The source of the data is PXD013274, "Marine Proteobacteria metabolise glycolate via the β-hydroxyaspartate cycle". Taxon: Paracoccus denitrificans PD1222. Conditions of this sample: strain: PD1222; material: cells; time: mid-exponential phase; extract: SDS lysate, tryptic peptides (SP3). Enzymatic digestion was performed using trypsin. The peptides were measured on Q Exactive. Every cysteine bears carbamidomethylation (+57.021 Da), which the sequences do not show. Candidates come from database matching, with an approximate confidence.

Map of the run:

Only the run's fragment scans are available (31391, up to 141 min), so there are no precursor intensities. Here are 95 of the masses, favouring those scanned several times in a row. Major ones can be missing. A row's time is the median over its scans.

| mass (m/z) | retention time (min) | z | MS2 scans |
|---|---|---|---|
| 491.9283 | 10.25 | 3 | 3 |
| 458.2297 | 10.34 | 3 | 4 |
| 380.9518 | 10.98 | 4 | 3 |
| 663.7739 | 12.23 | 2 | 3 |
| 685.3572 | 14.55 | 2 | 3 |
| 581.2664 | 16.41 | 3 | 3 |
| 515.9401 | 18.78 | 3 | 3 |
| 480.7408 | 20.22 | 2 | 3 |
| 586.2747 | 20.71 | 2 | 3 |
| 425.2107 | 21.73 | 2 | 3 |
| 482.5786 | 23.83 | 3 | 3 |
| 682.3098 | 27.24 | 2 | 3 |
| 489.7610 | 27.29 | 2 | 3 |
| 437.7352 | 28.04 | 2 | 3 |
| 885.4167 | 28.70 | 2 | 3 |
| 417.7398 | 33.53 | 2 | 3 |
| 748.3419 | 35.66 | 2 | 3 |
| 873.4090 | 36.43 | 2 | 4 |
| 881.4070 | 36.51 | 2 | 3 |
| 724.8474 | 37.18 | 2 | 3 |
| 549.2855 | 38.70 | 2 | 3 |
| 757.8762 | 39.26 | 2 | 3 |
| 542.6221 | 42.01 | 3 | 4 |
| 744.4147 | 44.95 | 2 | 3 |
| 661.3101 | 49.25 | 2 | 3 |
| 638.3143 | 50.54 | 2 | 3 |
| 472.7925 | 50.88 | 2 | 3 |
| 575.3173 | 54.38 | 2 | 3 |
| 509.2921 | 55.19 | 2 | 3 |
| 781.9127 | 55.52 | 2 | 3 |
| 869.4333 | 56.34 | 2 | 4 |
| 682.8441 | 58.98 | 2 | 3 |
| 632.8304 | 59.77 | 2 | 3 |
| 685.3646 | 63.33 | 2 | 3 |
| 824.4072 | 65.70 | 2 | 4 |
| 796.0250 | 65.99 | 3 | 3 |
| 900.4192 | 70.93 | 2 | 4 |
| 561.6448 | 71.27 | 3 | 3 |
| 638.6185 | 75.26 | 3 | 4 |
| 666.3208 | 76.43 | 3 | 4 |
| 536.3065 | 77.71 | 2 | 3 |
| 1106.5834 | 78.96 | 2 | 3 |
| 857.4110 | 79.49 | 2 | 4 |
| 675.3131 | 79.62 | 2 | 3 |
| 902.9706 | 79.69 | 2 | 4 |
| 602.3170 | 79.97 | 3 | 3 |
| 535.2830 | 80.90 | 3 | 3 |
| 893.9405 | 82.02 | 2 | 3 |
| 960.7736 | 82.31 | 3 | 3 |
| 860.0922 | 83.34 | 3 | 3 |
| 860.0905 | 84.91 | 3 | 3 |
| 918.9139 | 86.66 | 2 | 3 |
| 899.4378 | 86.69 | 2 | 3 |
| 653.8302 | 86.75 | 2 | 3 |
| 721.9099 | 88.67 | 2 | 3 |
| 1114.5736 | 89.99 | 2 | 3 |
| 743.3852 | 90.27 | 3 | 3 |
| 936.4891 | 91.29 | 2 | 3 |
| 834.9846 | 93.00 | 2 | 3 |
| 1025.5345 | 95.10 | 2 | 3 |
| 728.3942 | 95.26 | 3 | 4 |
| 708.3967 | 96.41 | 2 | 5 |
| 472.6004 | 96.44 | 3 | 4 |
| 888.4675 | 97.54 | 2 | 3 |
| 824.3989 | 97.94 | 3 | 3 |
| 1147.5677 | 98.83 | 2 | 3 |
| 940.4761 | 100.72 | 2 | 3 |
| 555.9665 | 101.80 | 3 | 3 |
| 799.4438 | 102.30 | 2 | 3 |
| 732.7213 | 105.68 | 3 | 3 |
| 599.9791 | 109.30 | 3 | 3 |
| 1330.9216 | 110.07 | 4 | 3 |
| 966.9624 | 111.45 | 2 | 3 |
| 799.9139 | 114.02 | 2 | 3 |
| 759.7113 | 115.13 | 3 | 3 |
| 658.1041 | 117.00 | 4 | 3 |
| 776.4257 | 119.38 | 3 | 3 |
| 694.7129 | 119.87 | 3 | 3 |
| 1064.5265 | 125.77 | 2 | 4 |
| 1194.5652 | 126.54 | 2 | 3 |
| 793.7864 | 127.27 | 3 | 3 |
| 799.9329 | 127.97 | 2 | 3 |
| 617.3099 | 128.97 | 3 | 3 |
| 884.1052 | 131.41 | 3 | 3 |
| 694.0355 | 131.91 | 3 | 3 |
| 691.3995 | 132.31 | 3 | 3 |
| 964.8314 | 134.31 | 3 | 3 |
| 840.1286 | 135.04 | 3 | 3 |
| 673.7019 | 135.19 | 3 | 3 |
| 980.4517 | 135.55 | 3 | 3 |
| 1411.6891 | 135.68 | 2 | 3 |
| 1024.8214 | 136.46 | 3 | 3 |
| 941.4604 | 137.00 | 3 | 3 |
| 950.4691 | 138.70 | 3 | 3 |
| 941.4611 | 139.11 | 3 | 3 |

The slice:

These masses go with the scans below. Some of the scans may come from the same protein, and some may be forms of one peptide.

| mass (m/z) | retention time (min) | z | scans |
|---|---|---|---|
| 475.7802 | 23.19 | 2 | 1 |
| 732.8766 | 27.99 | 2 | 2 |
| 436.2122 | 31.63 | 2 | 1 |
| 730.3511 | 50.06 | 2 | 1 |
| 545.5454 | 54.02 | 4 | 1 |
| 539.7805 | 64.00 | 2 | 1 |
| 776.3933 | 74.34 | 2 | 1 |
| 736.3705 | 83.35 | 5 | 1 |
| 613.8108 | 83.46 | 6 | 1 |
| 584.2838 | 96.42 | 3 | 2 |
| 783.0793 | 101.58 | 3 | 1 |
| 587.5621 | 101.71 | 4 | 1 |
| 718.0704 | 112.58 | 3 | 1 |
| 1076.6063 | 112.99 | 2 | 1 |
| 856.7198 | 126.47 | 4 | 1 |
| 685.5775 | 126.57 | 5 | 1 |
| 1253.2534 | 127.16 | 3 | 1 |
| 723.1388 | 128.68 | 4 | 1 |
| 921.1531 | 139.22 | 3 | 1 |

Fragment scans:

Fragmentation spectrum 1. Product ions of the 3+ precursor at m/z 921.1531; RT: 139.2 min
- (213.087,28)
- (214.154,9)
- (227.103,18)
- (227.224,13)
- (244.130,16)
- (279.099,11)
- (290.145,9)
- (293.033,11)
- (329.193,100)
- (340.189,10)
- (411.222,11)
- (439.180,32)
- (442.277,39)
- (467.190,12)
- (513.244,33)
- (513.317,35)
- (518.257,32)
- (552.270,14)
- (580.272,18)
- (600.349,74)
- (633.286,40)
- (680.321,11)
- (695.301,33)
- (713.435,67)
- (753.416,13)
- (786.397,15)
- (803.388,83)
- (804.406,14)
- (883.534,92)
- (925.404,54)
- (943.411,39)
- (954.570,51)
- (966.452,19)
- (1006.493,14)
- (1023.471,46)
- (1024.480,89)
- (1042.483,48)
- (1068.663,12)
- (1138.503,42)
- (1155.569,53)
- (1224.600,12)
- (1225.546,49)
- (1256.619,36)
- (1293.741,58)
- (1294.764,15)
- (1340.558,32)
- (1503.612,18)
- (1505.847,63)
Assignments: [(329.193, "y3 +PGR"), (442.277, "y4 +L"), (513.317, "y5 +A"), (600.349, "y6 +S"), (713.435, "y7 +I"), (883.534, "y9 +GL"), (954.570, "y10 +A"), (1293.741, "y13 +PEL"), (1505.847, "y15 +PD"), (753.416, "y15^2"), (467.190, "b4"), (580.272, "b5 +I"), (695.301, "b6 +D"), (943.411, "b8 +FT"), (1042.483, "b9 +V"), (1155.569, "b10 +L"), (1256.619, "b11 +T"), (925.404, "b8-18"), (1024.480, "b9-18"), (213.087, "PD internal"), (227.103, "PE internal"), (340.189, "PEL internal"), (411.222, "PELA internal"), (439.180, "PDPE internal"), (552.270, "PDPEL internal")]
Match: DVHDIDFTVLTPDPELAGLISALPGR - 0.99

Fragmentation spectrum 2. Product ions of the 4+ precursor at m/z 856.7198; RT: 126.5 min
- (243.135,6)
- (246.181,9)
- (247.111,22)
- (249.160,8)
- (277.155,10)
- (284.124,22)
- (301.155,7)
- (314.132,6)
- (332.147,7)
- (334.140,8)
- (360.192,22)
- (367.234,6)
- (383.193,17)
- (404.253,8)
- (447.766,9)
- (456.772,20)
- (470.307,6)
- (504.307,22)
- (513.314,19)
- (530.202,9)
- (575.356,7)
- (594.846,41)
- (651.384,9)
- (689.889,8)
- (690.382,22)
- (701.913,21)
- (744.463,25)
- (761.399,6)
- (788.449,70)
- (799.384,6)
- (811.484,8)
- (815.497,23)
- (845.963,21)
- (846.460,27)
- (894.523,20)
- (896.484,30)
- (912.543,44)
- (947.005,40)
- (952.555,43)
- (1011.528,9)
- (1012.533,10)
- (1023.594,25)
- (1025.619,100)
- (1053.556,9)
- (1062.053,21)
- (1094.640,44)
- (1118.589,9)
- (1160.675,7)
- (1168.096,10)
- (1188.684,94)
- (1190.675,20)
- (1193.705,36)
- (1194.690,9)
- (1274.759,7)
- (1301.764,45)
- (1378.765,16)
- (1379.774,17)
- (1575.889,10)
Assignments: [(246.181, "y2 +VK"), (404.253, "y4 +SA"), (744.463, "y8"), (815.497, "y9 +A"), (952.555, "y10 +H"), (1023.594, "y11 +A"), (1094.640, "y12 +A"), (1193.705, "y13 +V"), (1575.889, "y17"), (788.449, "y17^2"), (845.963, "y18^2 +D"), (896.484, "y19^2 +T"), (947.005, "y20^2 +T"), (1011.528, "y21^2 +E"), (1062.053, "y22^2 +T"), (1118.589, "y23^2 +L"), (470.307, "b4"), (811.484, "b7 +PLM"), (912.543, "b8 +T"), (456.772, "b8^2"), (1025.619, "b9 +L"), (513.314, "b9^2"), (1188.684, "b10 +Y"), (594.846, "b10^2"), (1301.764, "b11 +L"), (651.384, "b11^2"), (701.913, "b12^2 +T"), (1274.759, "y14-18"), (1053.556, "y22-17^2"), (894.523, "b8-18"), (447.766, "b8-18^2"), (504.307, "b9-18^2"), (249.160, "LY-28 internal"), (277.155, "LY internal"), (284.124, "DPA internal"), (314.132, "TDP internal"), (332.147, "TET internal"), (383.193, "PADV internal"), (846.460, "y18^2 isotope")]
Match: VTLRPLMTLYLTETTDPADVVAAHAGGIISAVK - 0.99

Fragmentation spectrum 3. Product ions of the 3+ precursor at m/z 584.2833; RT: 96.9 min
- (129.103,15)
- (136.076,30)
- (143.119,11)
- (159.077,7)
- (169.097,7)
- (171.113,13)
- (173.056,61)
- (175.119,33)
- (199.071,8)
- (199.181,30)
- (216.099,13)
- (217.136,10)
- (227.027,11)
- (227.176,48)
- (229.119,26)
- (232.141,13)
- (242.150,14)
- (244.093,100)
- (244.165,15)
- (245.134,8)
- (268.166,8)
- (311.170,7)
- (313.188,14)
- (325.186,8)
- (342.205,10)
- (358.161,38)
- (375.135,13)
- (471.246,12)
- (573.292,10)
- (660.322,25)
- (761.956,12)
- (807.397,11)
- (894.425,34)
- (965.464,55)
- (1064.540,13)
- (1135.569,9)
Assignments: [(175.119, "y1 +R"), (232.141, "y2 +G"), (573.292, "y5 +GHF"), (660.322, "y6 +S"), (807.397, "y7 +F"), (894.425, "y8 +S"), (965.464, "y9 +A"), (1064.540, "y10 +V"), (1135.569, "y11 +A"), (173.056, "b2 +DG"), (244.093, "b3 +A"), (375.135, "b4 +M"), (216.099, "a3"), (143.119, "AV-28 internal"), (159.077, "AS internal"), (171.113, "AV internal"), (217.136, "ML-28 internal"), (242.150, "LQ internal"), (245.134, "ML internal"), (313.188, "LQA internal")]
Match: DGAMLQAVASFSGHFGR - 0.99

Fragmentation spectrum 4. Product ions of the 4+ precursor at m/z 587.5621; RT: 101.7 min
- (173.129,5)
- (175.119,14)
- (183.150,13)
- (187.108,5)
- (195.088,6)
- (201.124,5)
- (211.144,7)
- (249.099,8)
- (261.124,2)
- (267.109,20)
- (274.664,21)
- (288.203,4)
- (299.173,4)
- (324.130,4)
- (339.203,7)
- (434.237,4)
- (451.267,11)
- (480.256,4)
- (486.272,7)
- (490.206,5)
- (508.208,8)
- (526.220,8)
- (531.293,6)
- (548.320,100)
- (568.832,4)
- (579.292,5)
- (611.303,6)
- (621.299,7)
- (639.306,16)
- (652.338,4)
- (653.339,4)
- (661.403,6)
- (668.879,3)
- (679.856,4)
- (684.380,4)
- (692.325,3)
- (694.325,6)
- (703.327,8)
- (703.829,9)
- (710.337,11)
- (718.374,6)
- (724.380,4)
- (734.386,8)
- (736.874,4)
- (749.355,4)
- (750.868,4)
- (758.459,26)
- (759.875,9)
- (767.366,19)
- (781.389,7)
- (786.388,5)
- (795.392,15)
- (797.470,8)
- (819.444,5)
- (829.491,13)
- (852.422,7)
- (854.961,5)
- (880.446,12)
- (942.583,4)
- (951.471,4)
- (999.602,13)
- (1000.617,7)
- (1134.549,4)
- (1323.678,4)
Assignments: [(175.119, "y1 +R"), (288.203, "y2 +L"), (451.267, "y3 +Y"), (548.320, "y4 +P"), (274.664, "y4^2"), (661.403, "y5 +L"), (758.459, "y6 +P"), (829.491, "y7 +A"), (942.583, "y8 +I"), (999.602, "y9 +G"), (568.832, "y10^2 +H"), (668.879, "y12^2 +AE"), (734.386, "y13^2 +M"), (819.444, "y15^2 +GL"), (854.961, "y16^2 +A"), (267.109, "b2 +EH"), (324.130, "b3 +G"), (526.220, "b5 +TT"), (639.306, "b6 +L"), (710.337, "b7 +A"), (767.366, "b8 +G"), (880.446, "b9 +L"), (703.327, "b14^2"), (759.875, "b15^2 +I"), (795.392, "b16^2 +A"), (434.237, "y3-17"), (531.293, "y4-17"), (249.099, "b2-18"), (508.208, "b5-18"), (621.299, "b6-18"), (692.325, "b7-18"), (749.355, "b8-18"), (694.325, "b14-18^2"), (750.868, "b15-18^2"), (786.388, "b16-18^2"), (183.150, "PL-28 internal"), (195.088, "HG internal"), (211.144, "PL internal"), (261.124, "PY internal"), (339.203, "GIAP internal"), (703.829, "b14^2 isotope")]
Match: EHGTTLAGLMAEHGIAPLPYLR - 0.99

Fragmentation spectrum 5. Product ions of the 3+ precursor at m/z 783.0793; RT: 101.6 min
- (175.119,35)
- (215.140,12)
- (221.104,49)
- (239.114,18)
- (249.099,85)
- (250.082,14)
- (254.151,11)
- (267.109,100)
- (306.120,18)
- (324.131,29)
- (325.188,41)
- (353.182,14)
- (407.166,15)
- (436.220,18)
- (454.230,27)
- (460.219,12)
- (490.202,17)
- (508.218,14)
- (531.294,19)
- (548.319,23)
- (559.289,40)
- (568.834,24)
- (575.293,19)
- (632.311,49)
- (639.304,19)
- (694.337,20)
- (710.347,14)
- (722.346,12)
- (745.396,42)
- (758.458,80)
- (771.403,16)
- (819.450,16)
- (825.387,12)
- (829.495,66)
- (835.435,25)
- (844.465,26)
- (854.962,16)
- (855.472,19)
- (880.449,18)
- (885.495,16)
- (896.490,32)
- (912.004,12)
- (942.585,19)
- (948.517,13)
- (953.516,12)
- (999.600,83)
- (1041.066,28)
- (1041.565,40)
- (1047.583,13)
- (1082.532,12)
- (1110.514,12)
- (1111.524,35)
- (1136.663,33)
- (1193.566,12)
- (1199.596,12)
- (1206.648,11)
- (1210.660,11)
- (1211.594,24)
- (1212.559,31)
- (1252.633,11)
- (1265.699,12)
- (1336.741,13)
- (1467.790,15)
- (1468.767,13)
The same neutral mass as scan 4, at another charge and at about the same time. Shared peaks include scan 4's y4, y6, y7, y8, y9, y10^2, y15^2 and y16^2.
Assignments: [(175.119, "y1 +R"), (548.319, "y4 +PYL"), (758.458, "y6 +PL"), (829.495, "y7 +A"), (942.585, "y8 +I"), (999.600, "y9 +G"), (1136.663, "y10 +H"), (568.834, "y10^2"), (1265.699, "y11 +E"), (1336.741, "y12 +A"), (1467.790, "y13 +M"), (819.450, "y15^2 +GL"), (854.962, "y16^2 +A"), (1041.066, "y20^2"), (267.109, "b2 +EH"), (324.131, "b3 +G"), (639.304, "b6 +TTL"), (710.347, "b7 +A"), (880.449, "b9 +GL"), (1082.532, "b11 +MA"), (1211.594, "b12 +E"), (531.294, "y4-17"), (953.516, "y18-17^2"), (249.099, "b2-18"), (306.120, "b3-18"), (407.166, "b4-18"), (508.218, "b5-18"), (1193.566, "b12-18"), (694.337, "b14-18^2"), (239.114, "a2"), (215.140, "TL internal"), (1041.565, "y20^2 isotope")]
Match: EHGTTLAGLMAEHGIAPLPYLR - 0.99

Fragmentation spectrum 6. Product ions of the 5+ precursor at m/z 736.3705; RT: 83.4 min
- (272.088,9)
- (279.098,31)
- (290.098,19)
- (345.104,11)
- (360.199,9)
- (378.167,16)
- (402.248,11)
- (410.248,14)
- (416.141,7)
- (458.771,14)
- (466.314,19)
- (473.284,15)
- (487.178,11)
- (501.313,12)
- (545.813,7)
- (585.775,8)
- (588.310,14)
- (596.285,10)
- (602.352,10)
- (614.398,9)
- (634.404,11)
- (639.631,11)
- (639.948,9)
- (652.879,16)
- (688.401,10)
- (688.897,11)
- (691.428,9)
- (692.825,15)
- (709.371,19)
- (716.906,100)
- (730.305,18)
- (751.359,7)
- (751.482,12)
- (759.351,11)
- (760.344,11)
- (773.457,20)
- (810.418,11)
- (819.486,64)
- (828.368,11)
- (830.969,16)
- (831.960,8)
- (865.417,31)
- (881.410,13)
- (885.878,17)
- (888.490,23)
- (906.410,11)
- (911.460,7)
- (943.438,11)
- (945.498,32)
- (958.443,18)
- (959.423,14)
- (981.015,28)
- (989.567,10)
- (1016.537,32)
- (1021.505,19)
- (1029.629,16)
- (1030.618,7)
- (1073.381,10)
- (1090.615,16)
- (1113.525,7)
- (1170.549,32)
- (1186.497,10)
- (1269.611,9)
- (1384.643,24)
Assignments: [(402.248, "y3 +INR"), (501.313, "y4 +V"), (614.398, "y5 +L"), (989.567, "y8 +THH"), (1090.615, "y9 +T"), (545.813, "y9^2"), (602.352, "y10^2 +I"), (652.879, "y11^2 +T"), (688.401, "y12^2 +A"), (716.906, "y13^2 +G"), (773.457, "y14^2 +I"), (830.969, "y15^2 +D"), (888.490, "y16^2 +D"), (945.498, "y17^2 +N"), (981.015, "y18^2 +A"), (1016.537, "y19^2 +A"), (596.285, "b5"), (709.371, "b6 +I"), (810.418, "b7 +T"), (911.460, "b8 +T"), (1113.525, "b10 +SD"), (1170.549, "b11 +G"), (585.775, "b11^2"), (1269.611, "b12 +V"), (1384.643, "b13 +D"), (692.825, "b13^2"), (943.438, "b18-17^2"), (279.098, "DY internal"), (345.104, "NDD internal"), (378.167, "VDY internal"), (416.141, "ANDD internal"), (688.897, "y12^2 isotope")]
Match: VVMEHITTSDGVDYVAANDDIGATITTHHLVINR - 0.99

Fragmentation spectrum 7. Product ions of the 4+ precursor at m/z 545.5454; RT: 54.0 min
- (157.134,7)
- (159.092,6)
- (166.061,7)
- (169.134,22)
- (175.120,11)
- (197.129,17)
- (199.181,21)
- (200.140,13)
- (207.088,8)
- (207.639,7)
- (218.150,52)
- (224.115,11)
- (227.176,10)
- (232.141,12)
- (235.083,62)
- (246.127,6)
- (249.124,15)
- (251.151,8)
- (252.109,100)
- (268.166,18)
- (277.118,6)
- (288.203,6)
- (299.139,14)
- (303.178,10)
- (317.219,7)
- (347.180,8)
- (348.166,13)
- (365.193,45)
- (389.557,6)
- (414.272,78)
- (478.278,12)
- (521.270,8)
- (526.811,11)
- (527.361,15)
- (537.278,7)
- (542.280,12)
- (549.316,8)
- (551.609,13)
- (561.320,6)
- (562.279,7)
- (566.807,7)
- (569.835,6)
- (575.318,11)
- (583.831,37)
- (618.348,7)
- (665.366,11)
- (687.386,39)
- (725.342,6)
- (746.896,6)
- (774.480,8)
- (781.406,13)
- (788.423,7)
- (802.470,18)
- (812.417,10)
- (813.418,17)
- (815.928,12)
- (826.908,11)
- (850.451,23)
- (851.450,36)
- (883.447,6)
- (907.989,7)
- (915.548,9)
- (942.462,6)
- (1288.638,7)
Assignments: [(218.150, "y2 +AK"), (317.219, "y3 +V"), (414.272, "y4 +P"), (207.639, "y4^2"), (527.361, "y5 +L"), (687.386, "y6 +C"), (850.451, "y7 +Y"), (815.928, "y14^2"), (851.450, "y15^2 +A"), (907.989, "y16^2 +L"), (252.109, "b2 +NH"), (365.193, "b3 +I"), (478.278, "b4 +L"), (549.316, "b5 +A"), (583.831, "b11^2"), (389.557, "b11^3"), (665.366, "b12^2 +Y"), (746.896, "b13^2 +Y"), (826.908, "b14^2 +C"), (551.609, "b14^3"), (883.447, "b15^2 +L"), (200.140, "y2-18"), (235.083, "b2-17"), (347.180, "b3-18"), (348.166, "b3-17"), (575.318, "b11-17^2"), (224.115, "a2"), (169.134, "PV-28 internal"), (197.129, "PV internal"), (199.181, "IL-28 internal"), (227.176, "IL internal"), (251.151, "HI internal"), (268.166, "PVA internal")]
Match: NHILAGGIRPHYYCLPVAK - 0.99

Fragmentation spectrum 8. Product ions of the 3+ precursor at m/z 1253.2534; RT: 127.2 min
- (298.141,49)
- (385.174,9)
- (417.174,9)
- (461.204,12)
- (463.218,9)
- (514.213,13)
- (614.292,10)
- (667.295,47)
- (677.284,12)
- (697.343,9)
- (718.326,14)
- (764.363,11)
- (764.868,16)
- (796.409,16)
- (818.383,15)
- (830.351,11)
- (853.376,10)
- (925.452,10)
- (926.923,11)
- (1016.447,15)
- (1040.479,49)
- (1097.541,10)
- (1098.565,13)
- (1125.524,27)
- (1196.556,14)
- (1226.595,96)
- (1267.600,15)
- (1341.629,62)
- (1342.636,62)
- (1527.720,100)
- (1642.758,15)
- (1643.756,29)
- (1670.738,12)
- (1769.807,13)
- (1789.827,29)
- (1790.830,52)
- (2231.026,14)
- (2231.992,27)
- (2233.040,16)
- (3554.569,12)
Assignments: [(667.295, "y6"), (853.376, "y7 +W"), (1016.447, "y8 +Y"), (1226.595, "y10 +PL"), (1527.720, "y13 +PGF"), (764.363, "y13^2"), (1642.758, "y14 +D"), (1789.827, "y15 +F"), (385.174, "b4"), (514.213, "b5 +E"), (677.284, "b6 +Y"), (1125.524, "b10"), (1196.556, "b11 +A"), (1267.600, "b12 +A"), (2231.026, "b21"), (298.141, "PAE internal"), (461.204, "PAEY internal"), (463.218, "TVFD internal"), (697.343, "PLYWH internal"), (764.868, "y13^2 isotope"), (1790.830, "y15 isotope")]
Match: DTPAEYPTHIAAGDETVTVFDPGFPLYWHVEDPA - 0.90

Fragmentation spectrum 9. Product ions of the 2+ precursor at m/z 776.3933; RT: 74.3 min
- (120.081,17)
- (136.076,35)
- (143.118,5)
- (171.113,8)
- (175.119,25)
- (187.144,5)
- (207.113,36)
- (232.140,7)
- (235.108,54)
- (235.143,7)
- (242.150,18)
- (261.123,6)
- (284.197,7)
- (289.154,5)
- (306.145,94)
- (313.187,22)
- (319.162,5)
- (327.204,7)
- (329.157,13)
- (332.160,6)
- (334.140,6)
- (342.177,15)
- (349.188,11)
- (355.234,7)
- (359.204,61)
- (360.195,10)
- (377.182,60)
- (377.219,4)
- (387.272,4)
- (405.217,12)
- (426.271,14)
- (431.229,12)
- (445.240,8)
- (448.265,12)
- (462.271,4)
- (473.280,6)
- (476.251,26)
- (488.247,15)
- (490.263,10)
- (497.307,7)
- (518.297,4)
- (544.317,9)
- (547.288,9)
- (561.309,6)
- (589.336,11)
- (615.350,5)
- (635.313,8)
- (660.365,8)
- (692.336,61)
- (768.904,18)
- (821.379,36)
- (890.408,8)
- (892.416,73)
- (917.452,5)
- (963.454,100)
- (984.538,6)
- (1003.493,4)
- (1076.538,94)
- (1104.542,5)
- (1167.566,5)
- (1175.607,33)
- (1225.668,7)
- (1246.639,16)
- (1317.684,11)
Assignments: [(175.119, "y1 +R"), (359.204, "y3 +PS"), (488.247, "y4 +E"), (635.313, "y5 +F"), (692.336, "y6 +G"), (821.379, "y7 +E"), (892.416, "y8 +A"), (963.454, "y9 +A"), (1076.538, "y10 +L"), (1175.607, "y11 +V"), (1246.639, "y12 +A"), (1317.684, "y13 +A"), (235.108, "b2 +AY"), (306.145, "b3 +A"), (377.182, "b4 +A"), (476.251, "b5 +V"), (589.336, "b6 +L"), (660.365, "b7 +A"), (342.177, "y3-17"), (207.113, "a2"), (349.188, "a4"), (143.118, "AV-28 internal"), (171.113, "AV internal"), (242.150, "AAV internal"), (284.197, "AVL internal"), (355.234, "AAVL internal"), (120.081, "imm(F)"), (136.076, "imm(Y)")]
Match: AYAAVLAAEGFEPSR - 0.99
Probable co-eluting peptide: ADFNTIDDLDLDGK, 2+, precursor 776.36. Ions: y3 319.162, b3 334.140, y8 890.408, y9 1003.493, y10 1104.542

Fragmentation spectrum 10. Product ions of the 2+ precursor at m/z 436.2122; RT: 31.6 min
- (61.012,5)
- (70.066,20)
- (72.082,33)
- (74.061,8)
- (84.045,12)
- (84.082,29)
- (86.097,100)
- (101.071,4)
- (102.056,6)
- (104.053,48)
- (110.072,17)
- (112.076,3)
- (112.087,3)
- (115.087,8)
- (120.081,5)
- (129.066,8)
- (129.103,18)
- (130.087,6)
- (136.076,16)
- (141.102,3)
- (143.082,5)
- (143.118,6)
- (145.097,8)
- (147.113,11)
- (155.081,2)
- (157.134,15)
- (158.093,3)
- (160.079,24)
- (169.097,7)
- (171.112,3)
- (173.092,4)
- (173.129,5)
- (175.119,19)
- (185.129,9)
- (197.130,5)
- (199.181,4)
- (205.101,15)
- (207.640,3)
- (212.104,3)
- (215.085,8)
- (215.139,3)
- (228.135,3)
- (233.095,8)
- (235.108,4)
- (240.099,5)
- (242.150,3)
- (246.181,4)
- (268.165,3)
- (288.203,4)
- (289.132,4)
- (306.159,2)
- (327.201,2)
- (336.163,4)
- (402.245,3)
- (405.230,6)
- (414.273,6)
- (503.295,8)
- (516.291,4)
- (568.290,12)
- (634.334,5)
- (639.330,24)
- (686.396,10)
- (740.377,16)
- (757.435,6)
Assignments: [(175.119, "y1 +R"), (306.159, "y2 +M"), (405.230, "y3 +V"), (568.290, "y4 +Y"), (639.330, "y5 +A"), (740.377, "y6 +T"), (233.095, "b2 +MT"), (158.093, "y1-17"), (289.132, "y2-17"), (215.085, "b2-18"), (205.101, "a2"), (72.082, "imm(V)"), (74.061, "imm(T)"), (104.053, "imm(M)"), (112.087, "imm(R-17)"), (136.076, "imm(Y)")]
Match: MTAYVMR - 0.99

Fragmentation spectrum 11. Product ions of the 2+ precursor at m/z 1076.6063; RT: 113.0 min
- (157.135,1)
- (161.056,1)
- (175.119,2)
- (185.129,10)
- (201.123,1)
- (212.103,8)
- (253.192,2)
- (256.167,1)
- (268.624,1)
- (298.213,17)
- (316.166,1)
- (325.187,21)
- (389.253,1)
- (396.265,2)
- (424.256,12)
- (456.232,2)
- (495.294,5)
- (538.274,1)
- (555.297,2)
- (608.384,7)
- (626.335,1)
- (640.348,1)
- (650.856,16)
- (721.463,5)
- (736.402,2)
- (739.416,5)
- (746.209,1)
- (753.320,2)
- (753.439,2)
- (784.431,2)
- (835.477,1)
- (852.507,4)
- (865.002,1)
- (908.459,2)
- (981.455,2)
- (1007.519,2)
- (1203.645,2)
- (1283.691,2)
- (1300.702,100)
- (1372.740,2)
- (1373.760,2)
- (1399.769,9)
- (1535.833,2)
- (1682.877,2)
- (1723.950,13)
Assignments: [(175.119, "y1 +R"), (908.459, "y9"), (1007.519, "y10 +V"), (1203.645, "y12 +PV"), (1300.702, "y13 +P"), (650.856, "y13^2"), (1399.769, "y14 +V"), (1723.950, "y17 +PNL"), (185.129, "b2 +AI"), (298.213, "b3 +I"), (640.348, "b6 +MPN"), (753.439, "b7 +L"), (852.507, "b8 +V"), (736.402, "b7-17"), (835.477, "b8-17"), (157.135, "a2"), (201.123, "VT internal"), (212.103, "PN internal"), (325.187, "PNL internal"), (424.256, "PNLV internal")]
Match: AIIMPNLVPPVVTGAQAAAYR - 0.99

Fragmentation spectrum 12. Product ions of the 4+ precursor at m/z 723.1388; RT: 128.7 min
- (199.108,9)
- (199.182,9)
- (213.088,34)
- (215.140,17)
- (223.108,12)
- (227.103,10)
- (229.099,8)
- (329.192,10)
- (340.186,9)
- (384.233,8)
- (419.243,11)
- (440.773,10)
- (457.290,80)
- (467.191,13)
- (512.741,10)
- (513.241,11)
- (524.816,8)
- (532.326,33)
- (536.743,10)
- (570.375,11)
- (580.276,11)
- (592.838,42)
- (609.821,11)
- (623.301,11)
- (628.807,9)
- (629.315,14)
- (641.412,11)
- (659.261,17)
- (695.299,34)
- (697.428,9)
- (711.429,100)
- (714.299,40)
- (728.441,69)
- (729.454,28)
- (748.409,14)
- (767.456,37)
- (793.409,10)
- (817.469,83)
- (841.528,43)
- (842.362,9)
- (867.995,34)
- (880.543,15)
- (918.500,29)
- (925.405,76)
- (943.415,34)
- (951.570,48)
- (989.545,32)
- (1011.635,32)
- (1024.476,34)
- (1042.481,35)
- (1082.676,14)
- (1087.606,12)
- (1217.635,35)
Compared with scan 1, this peptide measures about 128.09 Da heavier. Recurring here: scan 1's b4, b5, b6, b8 and b9. Shifted by that mass: scan 1's y3 to 457.290 (y4 here), y4 to 570.375 (y5 here), y5 to 641.412 (y6 here), y6 to 728.441 (y7 here), y7 to 841.528 (y8 here).
Assignments: [(457.290, "y4"), (570.375, "y5 +L"), (641.412, "y6 +A"), (728.441, "y7 +S"), (841.528, "y8 +I"), (1011.635, "y10 +GL"), (1082.676, "y11 +A"), (711.429, "y14^2 +PEL"), (817.469, "y16^2 +PD"), (867.995, "y17^2 +T"), (467.191, "b4"), (580.276, "b5 +I"), (695.299, "b6 +D"), (842.362, "b7 +F"), (943.415, "b8 +T"), (1042.481, "b9 +V"), (628.807, "b11^2 +LT"), (925.405, "b8-18"), (1024.476, "b9-18"), (512.741, "b9-18^2"), (199.108, "TP internal"), (213.088, "PD internal"), (215.140, "LT internal"), (227.103, "PE internal"), (340.186, "PEL internal"), (623.301, "PDPELA internal"), (513.241, "b9-18^2 isotope")]
Match: DVHDIDFTVLTPDPELAGLISALPGRK - 0.99

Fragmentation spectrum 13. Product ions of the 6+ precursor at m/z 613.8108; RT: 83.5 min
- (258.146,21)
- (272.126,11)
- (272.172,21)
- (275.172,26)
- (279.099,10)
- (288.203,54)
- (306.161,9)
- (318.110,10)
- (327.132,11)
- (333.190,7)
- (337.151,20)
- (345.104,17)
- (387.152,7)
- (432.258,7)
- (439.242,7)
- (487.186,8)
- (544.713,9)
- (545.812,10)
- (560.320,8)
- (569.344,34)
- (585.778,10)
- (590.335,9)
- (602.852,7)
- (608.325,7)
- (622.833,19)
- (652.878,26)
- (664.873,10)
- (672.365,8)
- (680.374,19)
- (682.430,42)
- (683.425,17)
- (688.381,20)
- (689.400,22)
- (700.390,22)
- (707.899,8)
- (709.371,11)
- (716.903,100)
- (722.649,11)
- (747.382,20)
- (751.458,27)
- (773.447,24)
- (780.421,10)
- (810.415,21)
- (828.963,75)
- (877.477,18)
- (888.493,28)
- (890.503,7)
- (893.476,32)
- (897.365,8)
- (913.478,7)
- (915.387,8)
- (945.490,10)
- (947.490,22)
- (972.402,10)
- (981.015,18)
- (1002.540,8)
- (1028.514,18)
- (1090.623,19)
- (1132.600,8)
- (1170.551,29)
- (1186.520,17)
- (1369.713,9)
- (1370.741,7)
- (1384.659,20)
Same neutral mass as scan 6, at another charge and at about the same time. The peaks in common include scan 6's b13, y9, y9^2, y11^2, y13^2, y14^2, y17^2 and y18^2.
Assignments: [(751.458, "y6"), (1090.623, "y9 +TTH"), (545.812, "y9^2"), (652.878, "y11^2 +TI"), (688.381, "y12^2 +A"), (716.903, "y13^2 +G"), (773.447, "y14^2 +I"), (945.490, "y17^2 +NDD"), (981.015, "y18^2 +A"), (709.371, "b6"), (810.415, "b7 +T"), (1170.551, "b11"), (585.778, "b11^2"), (1384.659, "b13 +VD"), (707.899, "y13-18^2"), (272.126, "DGV internal"), (345.104, "NDD internal"), (387.152, "DGVD internal")]
Match: VVMEHITTSDGVDYVAANDDIGATITTHHLVINR - 0.90

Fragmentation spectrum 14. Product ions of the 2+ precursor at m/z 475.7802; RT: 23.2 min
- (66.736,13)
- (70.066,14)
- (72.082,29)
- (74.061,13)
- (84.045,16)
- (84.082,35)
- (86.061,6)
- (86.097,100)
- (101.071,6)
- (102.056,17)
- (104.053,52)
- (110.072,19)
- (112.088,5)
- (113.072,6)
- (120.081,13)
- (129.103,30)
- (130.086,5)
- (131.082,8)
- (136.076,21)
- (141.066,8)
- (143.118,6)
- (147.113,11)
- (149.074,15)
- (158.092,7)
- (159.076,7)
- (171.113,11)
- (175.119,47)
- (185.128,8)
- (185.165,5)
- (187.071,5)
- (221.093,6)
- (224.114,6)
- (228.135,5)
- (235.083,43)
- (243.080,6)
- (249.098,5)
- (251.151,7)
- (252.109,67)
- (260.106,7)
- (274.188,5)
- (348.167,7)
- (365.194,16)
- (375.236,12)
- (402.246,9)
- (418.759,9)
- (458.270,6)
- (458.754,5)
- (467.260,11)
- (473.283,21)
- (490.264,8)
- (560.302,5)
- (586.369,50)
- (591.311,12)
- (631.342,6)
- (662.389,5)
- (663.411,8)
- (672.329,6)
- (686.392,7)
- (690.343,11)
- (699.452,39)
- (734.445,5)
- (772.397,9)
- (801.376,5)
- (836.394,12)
Assignments: [(175.119, "y1 +R"), (402.246, "y4 +GGI"), (473.283, "y5 +A"), (586.369, "y6 +L"), (699.452, "y7 +I"), (418.759, "y8^2 +H"), (252.109, "b2 +NH"), (365.194, "b3 +I"), (158.092, "y1-17"), (235.083, "b2-17"), (348.167, "b3-17"), (224.114, "a2"), (143.118, "GI-28 internal"), (171.113, "GI internal"), (185.128, "LA internal"), (228.135, "GGI internal"), (251.151, "HI internal"), (86.097, "imm(L/I)"), (110.072, "imm(H)"), (112.088, "imm(R-17)")]
Match: NHILAGGIR - 0.99

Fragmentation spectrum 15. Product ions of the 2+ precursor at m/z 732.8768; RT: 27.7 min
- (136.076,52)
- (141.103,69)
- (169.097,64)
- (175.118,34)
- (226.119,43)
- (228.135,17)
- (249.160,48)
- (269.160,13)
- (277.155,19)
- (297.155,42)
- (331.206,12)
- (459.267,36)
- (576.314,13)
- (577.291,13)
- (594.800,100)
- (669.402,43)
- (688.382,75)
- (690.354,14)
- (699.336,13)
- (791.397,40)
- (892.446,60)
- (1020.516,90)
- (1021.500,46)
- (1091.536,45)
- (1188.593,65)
Assignments: [(175.118, "y1 +R"), (331.206, "y3 +GV"), (576.314, "y6 +SAS"), (690.354, "y7 +N"), (791.397, "y8 +T"), (892.446, "y9 +T"), (1020.516, "y11 +GA"), (1091.536, "y12 +A"), (1188.593, "y13 +P"), (594.800, "y13^2"), (277.155, "b2 +LY"), (249.160, "a2"), (141.103, "PA-28 internal"), (169.097, "PA internal"), (226.119, "PAG internal"), (297.155, "PAGA internal"), (136.076, "imm(Y)")]
Match: LYPAGATTNSASGVR - 0.99

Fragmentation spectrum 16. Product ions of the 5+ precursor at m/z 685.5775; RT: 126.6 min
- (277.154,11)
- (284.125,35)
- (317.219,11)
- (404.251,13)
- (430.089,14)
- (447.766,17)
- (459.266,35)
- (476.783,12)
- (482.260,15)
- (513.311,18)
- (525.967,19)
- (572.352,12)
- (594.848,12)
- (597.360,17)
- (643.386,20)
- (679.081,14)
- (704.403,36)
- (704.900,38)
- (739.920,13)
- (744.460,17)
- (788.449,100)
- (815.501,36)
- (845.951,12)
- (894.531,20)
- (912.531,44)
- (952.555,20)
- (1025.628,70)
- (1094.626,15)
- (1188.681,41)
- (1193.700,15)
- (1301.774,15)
Same neutral mass as scan 2, in a different charge state and at about the same time. The peaks in common include scan 2's y4, y8, y9, y10, y12, y13, y17^2 and y18^2.
Assignments: [(317.219, "y3 +AVK"), (404.251, "y4 +S"), (744.460, "y8"), (815.501, "y9 +A"), (952.555, "y10 +H"), (476.783, "y10^2"), (1094.626, "y12 +AA"), (1193.700, "y13 +V"), (597.360, "y13^2"), (704.403, "y15^2 +DV"), (739.920, "y16^2 +A"), (788.449, "y17^2 +P"), (525.967, "y17^3"), (845.951, "y18^2 +D"), (912.531, "b8"), (1025.628, "b9 +L"), (513.311, "b9^2"), (1188.681, "b10 +Y"), (594.848, "b10^2"), (1301.774, "b11 +L"), (894.531, "b8-18"), (447.766, "b8-18^2"), (277.154, "LY internal"), (284.125, "DPA internal"), (459.266, "LMTL internal"), (482.260, "PADVV internal"), (704.900, "y15^2 isotope")]
Match: VTLRPLMTLYLTETTDPADVVAAHAGGIISAVK - 0.90

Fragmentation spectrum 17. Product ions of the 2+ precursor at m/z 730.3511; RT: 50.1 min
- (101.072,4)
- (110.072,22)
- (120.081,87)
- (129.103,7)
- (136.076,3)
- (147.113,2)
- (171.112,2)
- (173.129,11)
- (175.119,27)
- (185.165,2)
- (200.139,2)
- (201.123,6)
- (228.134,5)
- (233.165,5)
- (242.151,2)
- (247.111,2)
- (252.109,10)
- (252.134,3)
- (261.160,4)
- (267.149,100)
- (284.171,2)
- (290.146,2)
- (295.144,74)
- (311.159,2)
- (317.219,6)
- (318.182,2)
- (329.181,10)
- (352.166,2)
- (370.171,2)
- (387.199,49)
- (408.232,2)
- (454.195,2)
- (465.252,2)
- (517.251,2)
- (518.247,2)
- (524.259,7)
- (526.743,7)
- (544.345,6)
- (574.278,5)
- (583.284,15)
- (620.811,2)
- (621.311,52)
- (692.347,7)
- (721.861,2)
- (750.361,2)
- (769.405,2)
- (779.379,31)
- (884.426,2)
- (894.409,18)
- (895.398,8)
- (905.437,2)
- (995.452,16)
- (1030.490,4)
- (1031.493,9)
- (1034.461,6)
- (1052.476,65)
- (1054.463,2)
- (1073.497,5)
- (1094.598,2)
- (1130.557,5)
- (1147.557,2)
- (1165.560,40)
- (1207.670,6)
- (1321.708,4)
Assignments: [(175.119, "y1 +R"), (290.146, "y2 +D"), (387.199, "y3 +P"), (524.259, "y4 +H"), (621.311, "y5 +P"), (692.347, "y6 +A"), (779.379, "y7 +S"), (894.409, "y8 +D"), (995.452, "y9 +T"), (1052.476, "y10 +G"), (526.743, "y10^2"), (1165.560, "y11 +L"), (583.284, "y11^2"), (295.144, "b2 +FF"), (408.232, "b3 +L"), (465.252, "b4 +G"), (1073.497, "b10"), (370.171, "y3-17"), (1034.461, "y10-18"), (1147.557, "y11-18"), (574.278, "y11-18^2"), (267.149, "a2"), (171.112, "LG internal"), (233.165, "FL-28 internal"), (261.160, "FL internal"), (318.182, "FLG internal"), (110.072, "imm(H)"), (120.081, "imm(F)")]
Match: FFLGTDSAPHPDR - 0.99

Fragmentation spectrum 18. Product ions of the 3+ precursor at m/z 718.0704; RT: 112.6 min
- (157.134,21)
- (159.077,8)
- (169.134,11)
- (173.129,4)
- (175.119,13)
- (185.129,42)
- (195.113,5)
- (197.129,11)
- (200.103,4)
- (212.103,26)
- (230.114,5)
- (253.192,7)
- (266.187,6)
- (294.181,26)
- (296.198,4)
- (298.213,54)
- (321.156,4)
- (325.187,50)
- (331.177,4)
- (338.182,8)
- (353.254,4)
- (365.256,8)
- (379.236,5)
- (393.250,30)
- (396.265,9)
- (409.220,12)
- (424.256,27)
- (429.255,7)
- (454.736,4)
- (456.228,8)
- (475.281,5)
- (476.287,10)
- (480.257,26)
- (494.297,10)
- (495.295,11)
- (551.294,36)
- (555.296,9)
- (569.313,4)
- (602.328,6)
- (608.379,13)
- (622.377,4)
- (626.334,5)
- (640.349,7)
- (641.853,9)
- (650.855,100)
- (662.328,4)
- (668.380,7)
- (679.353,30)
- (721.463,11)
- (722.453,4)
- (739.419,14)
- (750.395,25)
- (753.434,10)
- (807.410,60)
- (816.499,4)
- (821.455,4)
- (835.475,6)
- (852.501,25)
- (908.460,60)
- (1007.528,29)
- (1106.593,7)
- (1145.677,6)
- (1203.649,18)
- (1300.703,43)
Same neutral mass as scan 11, in a different charge state and at about the same time. Shared peaks include that scan's b7, b8, y1, y9, y10, y12, y13 and y13^2.
Assignments: [(175.119, "y1 +R"), (338.182, "y2 +Y"), (409.220, "y3 +A"), (480.257, "y4 +A"), (551.294, "y5 +A"), (679.353, "y6 +Q"), (750.395, "y7 +A"), (807.410, "y8 +G"), (908.460, "y9 +T"), (454.736, "y9^2"), (1007.528, "y10 +V"), (1106.593, "y11 +V"), (1203.649, "y12 +P"), (602.328, "y12^2"), (1300.703, "y13 +P"), (650.855, "y13^2"), (185.129, "b2 +AI"), (298.213, "b3 +I"), (429.255, "b4 +M"), (640.349, "b6 +PN"), (753.434, "b7 +L"), (852.501, "b8 +V"), (1145.677, "b11 +PPV"), (321.156, "y2-17"), (662.328, "y6-17"), (641.853, "y13-18^2"), (835.475, "b8-17"), (157.134, "a2"), (159.077, "TG internal"), (169.134, "VP-28 internal"), (195.113, "PP internal"), (197.129, "VP internal"), (200.103, "AQ internal"), (212.103, "PN internal"), (230.114, "TGA internal"), (294.181, "VPP internal"), (296.198, "PVV internal"), (325.187, "PNL internal"), (393.250, "VPPV internal"), (424.256, "PNLV internal"), (456.228, "IMPN internal"), (494.297, "PPVVT internal")]
Match: AIIMPNLVPPVVTGAQAAAYR - 0.99

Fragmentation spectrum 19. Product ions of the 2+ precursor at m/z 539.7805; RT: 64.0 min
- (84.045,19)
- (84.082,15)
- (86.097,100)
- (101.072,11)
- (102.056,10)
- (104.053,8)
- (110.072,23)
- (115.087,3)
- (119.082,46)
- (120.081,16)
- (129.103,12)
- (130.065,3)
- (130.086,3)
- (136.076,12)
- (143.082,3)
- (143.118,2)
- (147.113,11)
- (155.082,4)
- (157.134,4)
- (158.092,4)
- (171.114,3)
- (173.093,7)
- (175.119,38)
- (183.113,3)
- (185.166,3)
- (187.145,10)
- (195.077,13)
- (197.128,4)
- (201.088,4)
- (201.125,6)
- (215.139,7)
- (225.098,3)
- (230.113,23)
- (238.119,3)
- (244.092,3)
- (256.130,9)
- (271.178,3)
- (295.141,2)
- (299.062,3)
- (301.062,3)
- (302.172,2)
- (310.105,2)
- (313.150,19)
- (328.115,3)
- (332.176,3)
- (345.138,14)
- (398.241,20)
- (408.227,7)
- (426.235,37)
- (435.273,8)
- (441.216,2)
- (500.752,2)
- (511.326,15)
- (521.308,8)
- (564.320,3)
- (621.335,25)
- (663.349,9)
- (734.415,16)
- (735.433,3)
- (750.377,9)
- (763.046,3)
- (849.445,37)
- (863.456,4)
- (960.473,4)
Assignments: [(175.119, "y1 +R"), (435.273, "y3 +FL"), (564.320, "y4 +E"), (621.335, "y5 +G"), (734.415, "y6 +L"), (849.445, "y7 +D"), (230.113, "b2 +TQ"), (345.138, "b3 +D"), (158.092, "y1-17"), (271.178, "y2-17"), (302.172, "y5-18^2"), (960.473, "y8-17"), (328.115, "b3-17"), (143.118, "LG-28 internal"), (171.114, "LG internal"), (244.092, "QD internal"), (84.045, "imm(E-18)"), (86.097, "imm(L/I)"), (101.072, "imm(Q)"), (102.056, "imm(E)"), (120.081, "imm(F)")]
Match: TQDLGEFLR - 0.99

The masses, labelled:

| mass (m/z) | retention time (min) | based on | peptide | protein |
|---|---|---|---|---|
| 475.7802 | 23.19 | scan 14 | NHILAGGIR | pyrC |
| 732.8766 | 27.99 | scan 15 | LYPAGATTNSASGVR | pyrC |
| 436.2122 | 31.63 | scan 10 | MTAYVMR | Pyrimidine 5'-nucleotidase (A1B915) |
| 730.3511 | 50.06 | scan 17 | FFLGTDSAPHPDR | pyrC |
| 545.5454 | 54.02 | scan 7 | NHILAGGIRPHYYCLPVAK | pyrC |
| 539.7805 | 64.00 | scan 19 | TQDLGEFLR | Pyrimidine 5'-nucleotidase (A1B915) |
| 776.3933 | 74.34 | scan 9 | AYAAVLAAEGFEPSR | Pyrimidine 5'-nucleotidase (A1B915) |
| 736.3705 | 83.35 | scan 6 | VVMEHITTSDGVDYVAANDDIGATITTHHLVINR | pyrC |
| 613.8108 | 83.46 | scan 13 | VVMEHITTSDGVDYVAANDDIGATITTHHLVINR | pyrC |
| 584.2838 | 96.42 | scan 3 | DGAMLQAVASFSGHFGR | pyrC |
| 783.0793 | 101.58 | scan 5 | EHGTTLAGLMAEHGIAPLPYLR | Pyrimidine 5'-nucleotidase (A1B915) |
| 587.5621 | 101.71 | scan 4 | EHGTTLAGLMAEHGIAPLPYLR | Pyrimidine 5'-nucleotidase (A1B915) |
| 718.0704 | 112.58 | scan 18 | AIIMPNLVPPVVTGAQAAAYR | pyrC |
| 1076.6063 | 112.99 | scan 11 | AIIMPNLVPPVVTGAQAAAYR | pyrC |
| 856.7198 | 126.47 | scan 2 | VTLRPLMTLYLTETTDPADVVAAHAGGIISAVK | pyrC |
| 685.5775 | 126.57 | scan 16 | VTLRPLMTLYLTETTDPADVVAAHAGGIISAVK | pyrC |
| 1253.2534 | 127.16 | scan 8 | DTPAEYPTHIAAGDETVTVFDPGFPLYWHVEDPA | pyrC |
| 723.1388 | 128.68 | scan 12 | DVHDIDFTVLTPDPELAGLISALPGRK | Pyrimidine 5'-nucleotidase (A1B915) |
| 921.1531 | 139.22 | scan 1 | DVHDIDFTVLTPDPELAGLISALPGR | Pyrimidine 5'-nucleotidase (A1B915) |

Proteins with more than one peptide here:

- Scans 1, 4, 5, 9, 10, 12 and 19: 6 peptides of Pyrimidine 5'-nucleotidase (Pden_3943, A1B915). These scans cover residues 32-38, 57-105, 147-161 and 209-217 of its 228 residues.
- Scans 2, 3, 6, 7, 8, 11, 13, 14, 15, 16, 17 and 18: 9 peptides of Dihydroorotase (pyrC, A1BAI7). These scans cover residues 19-56, 67-114, 170-222, 241-253 and 314-347 of its 347 residues.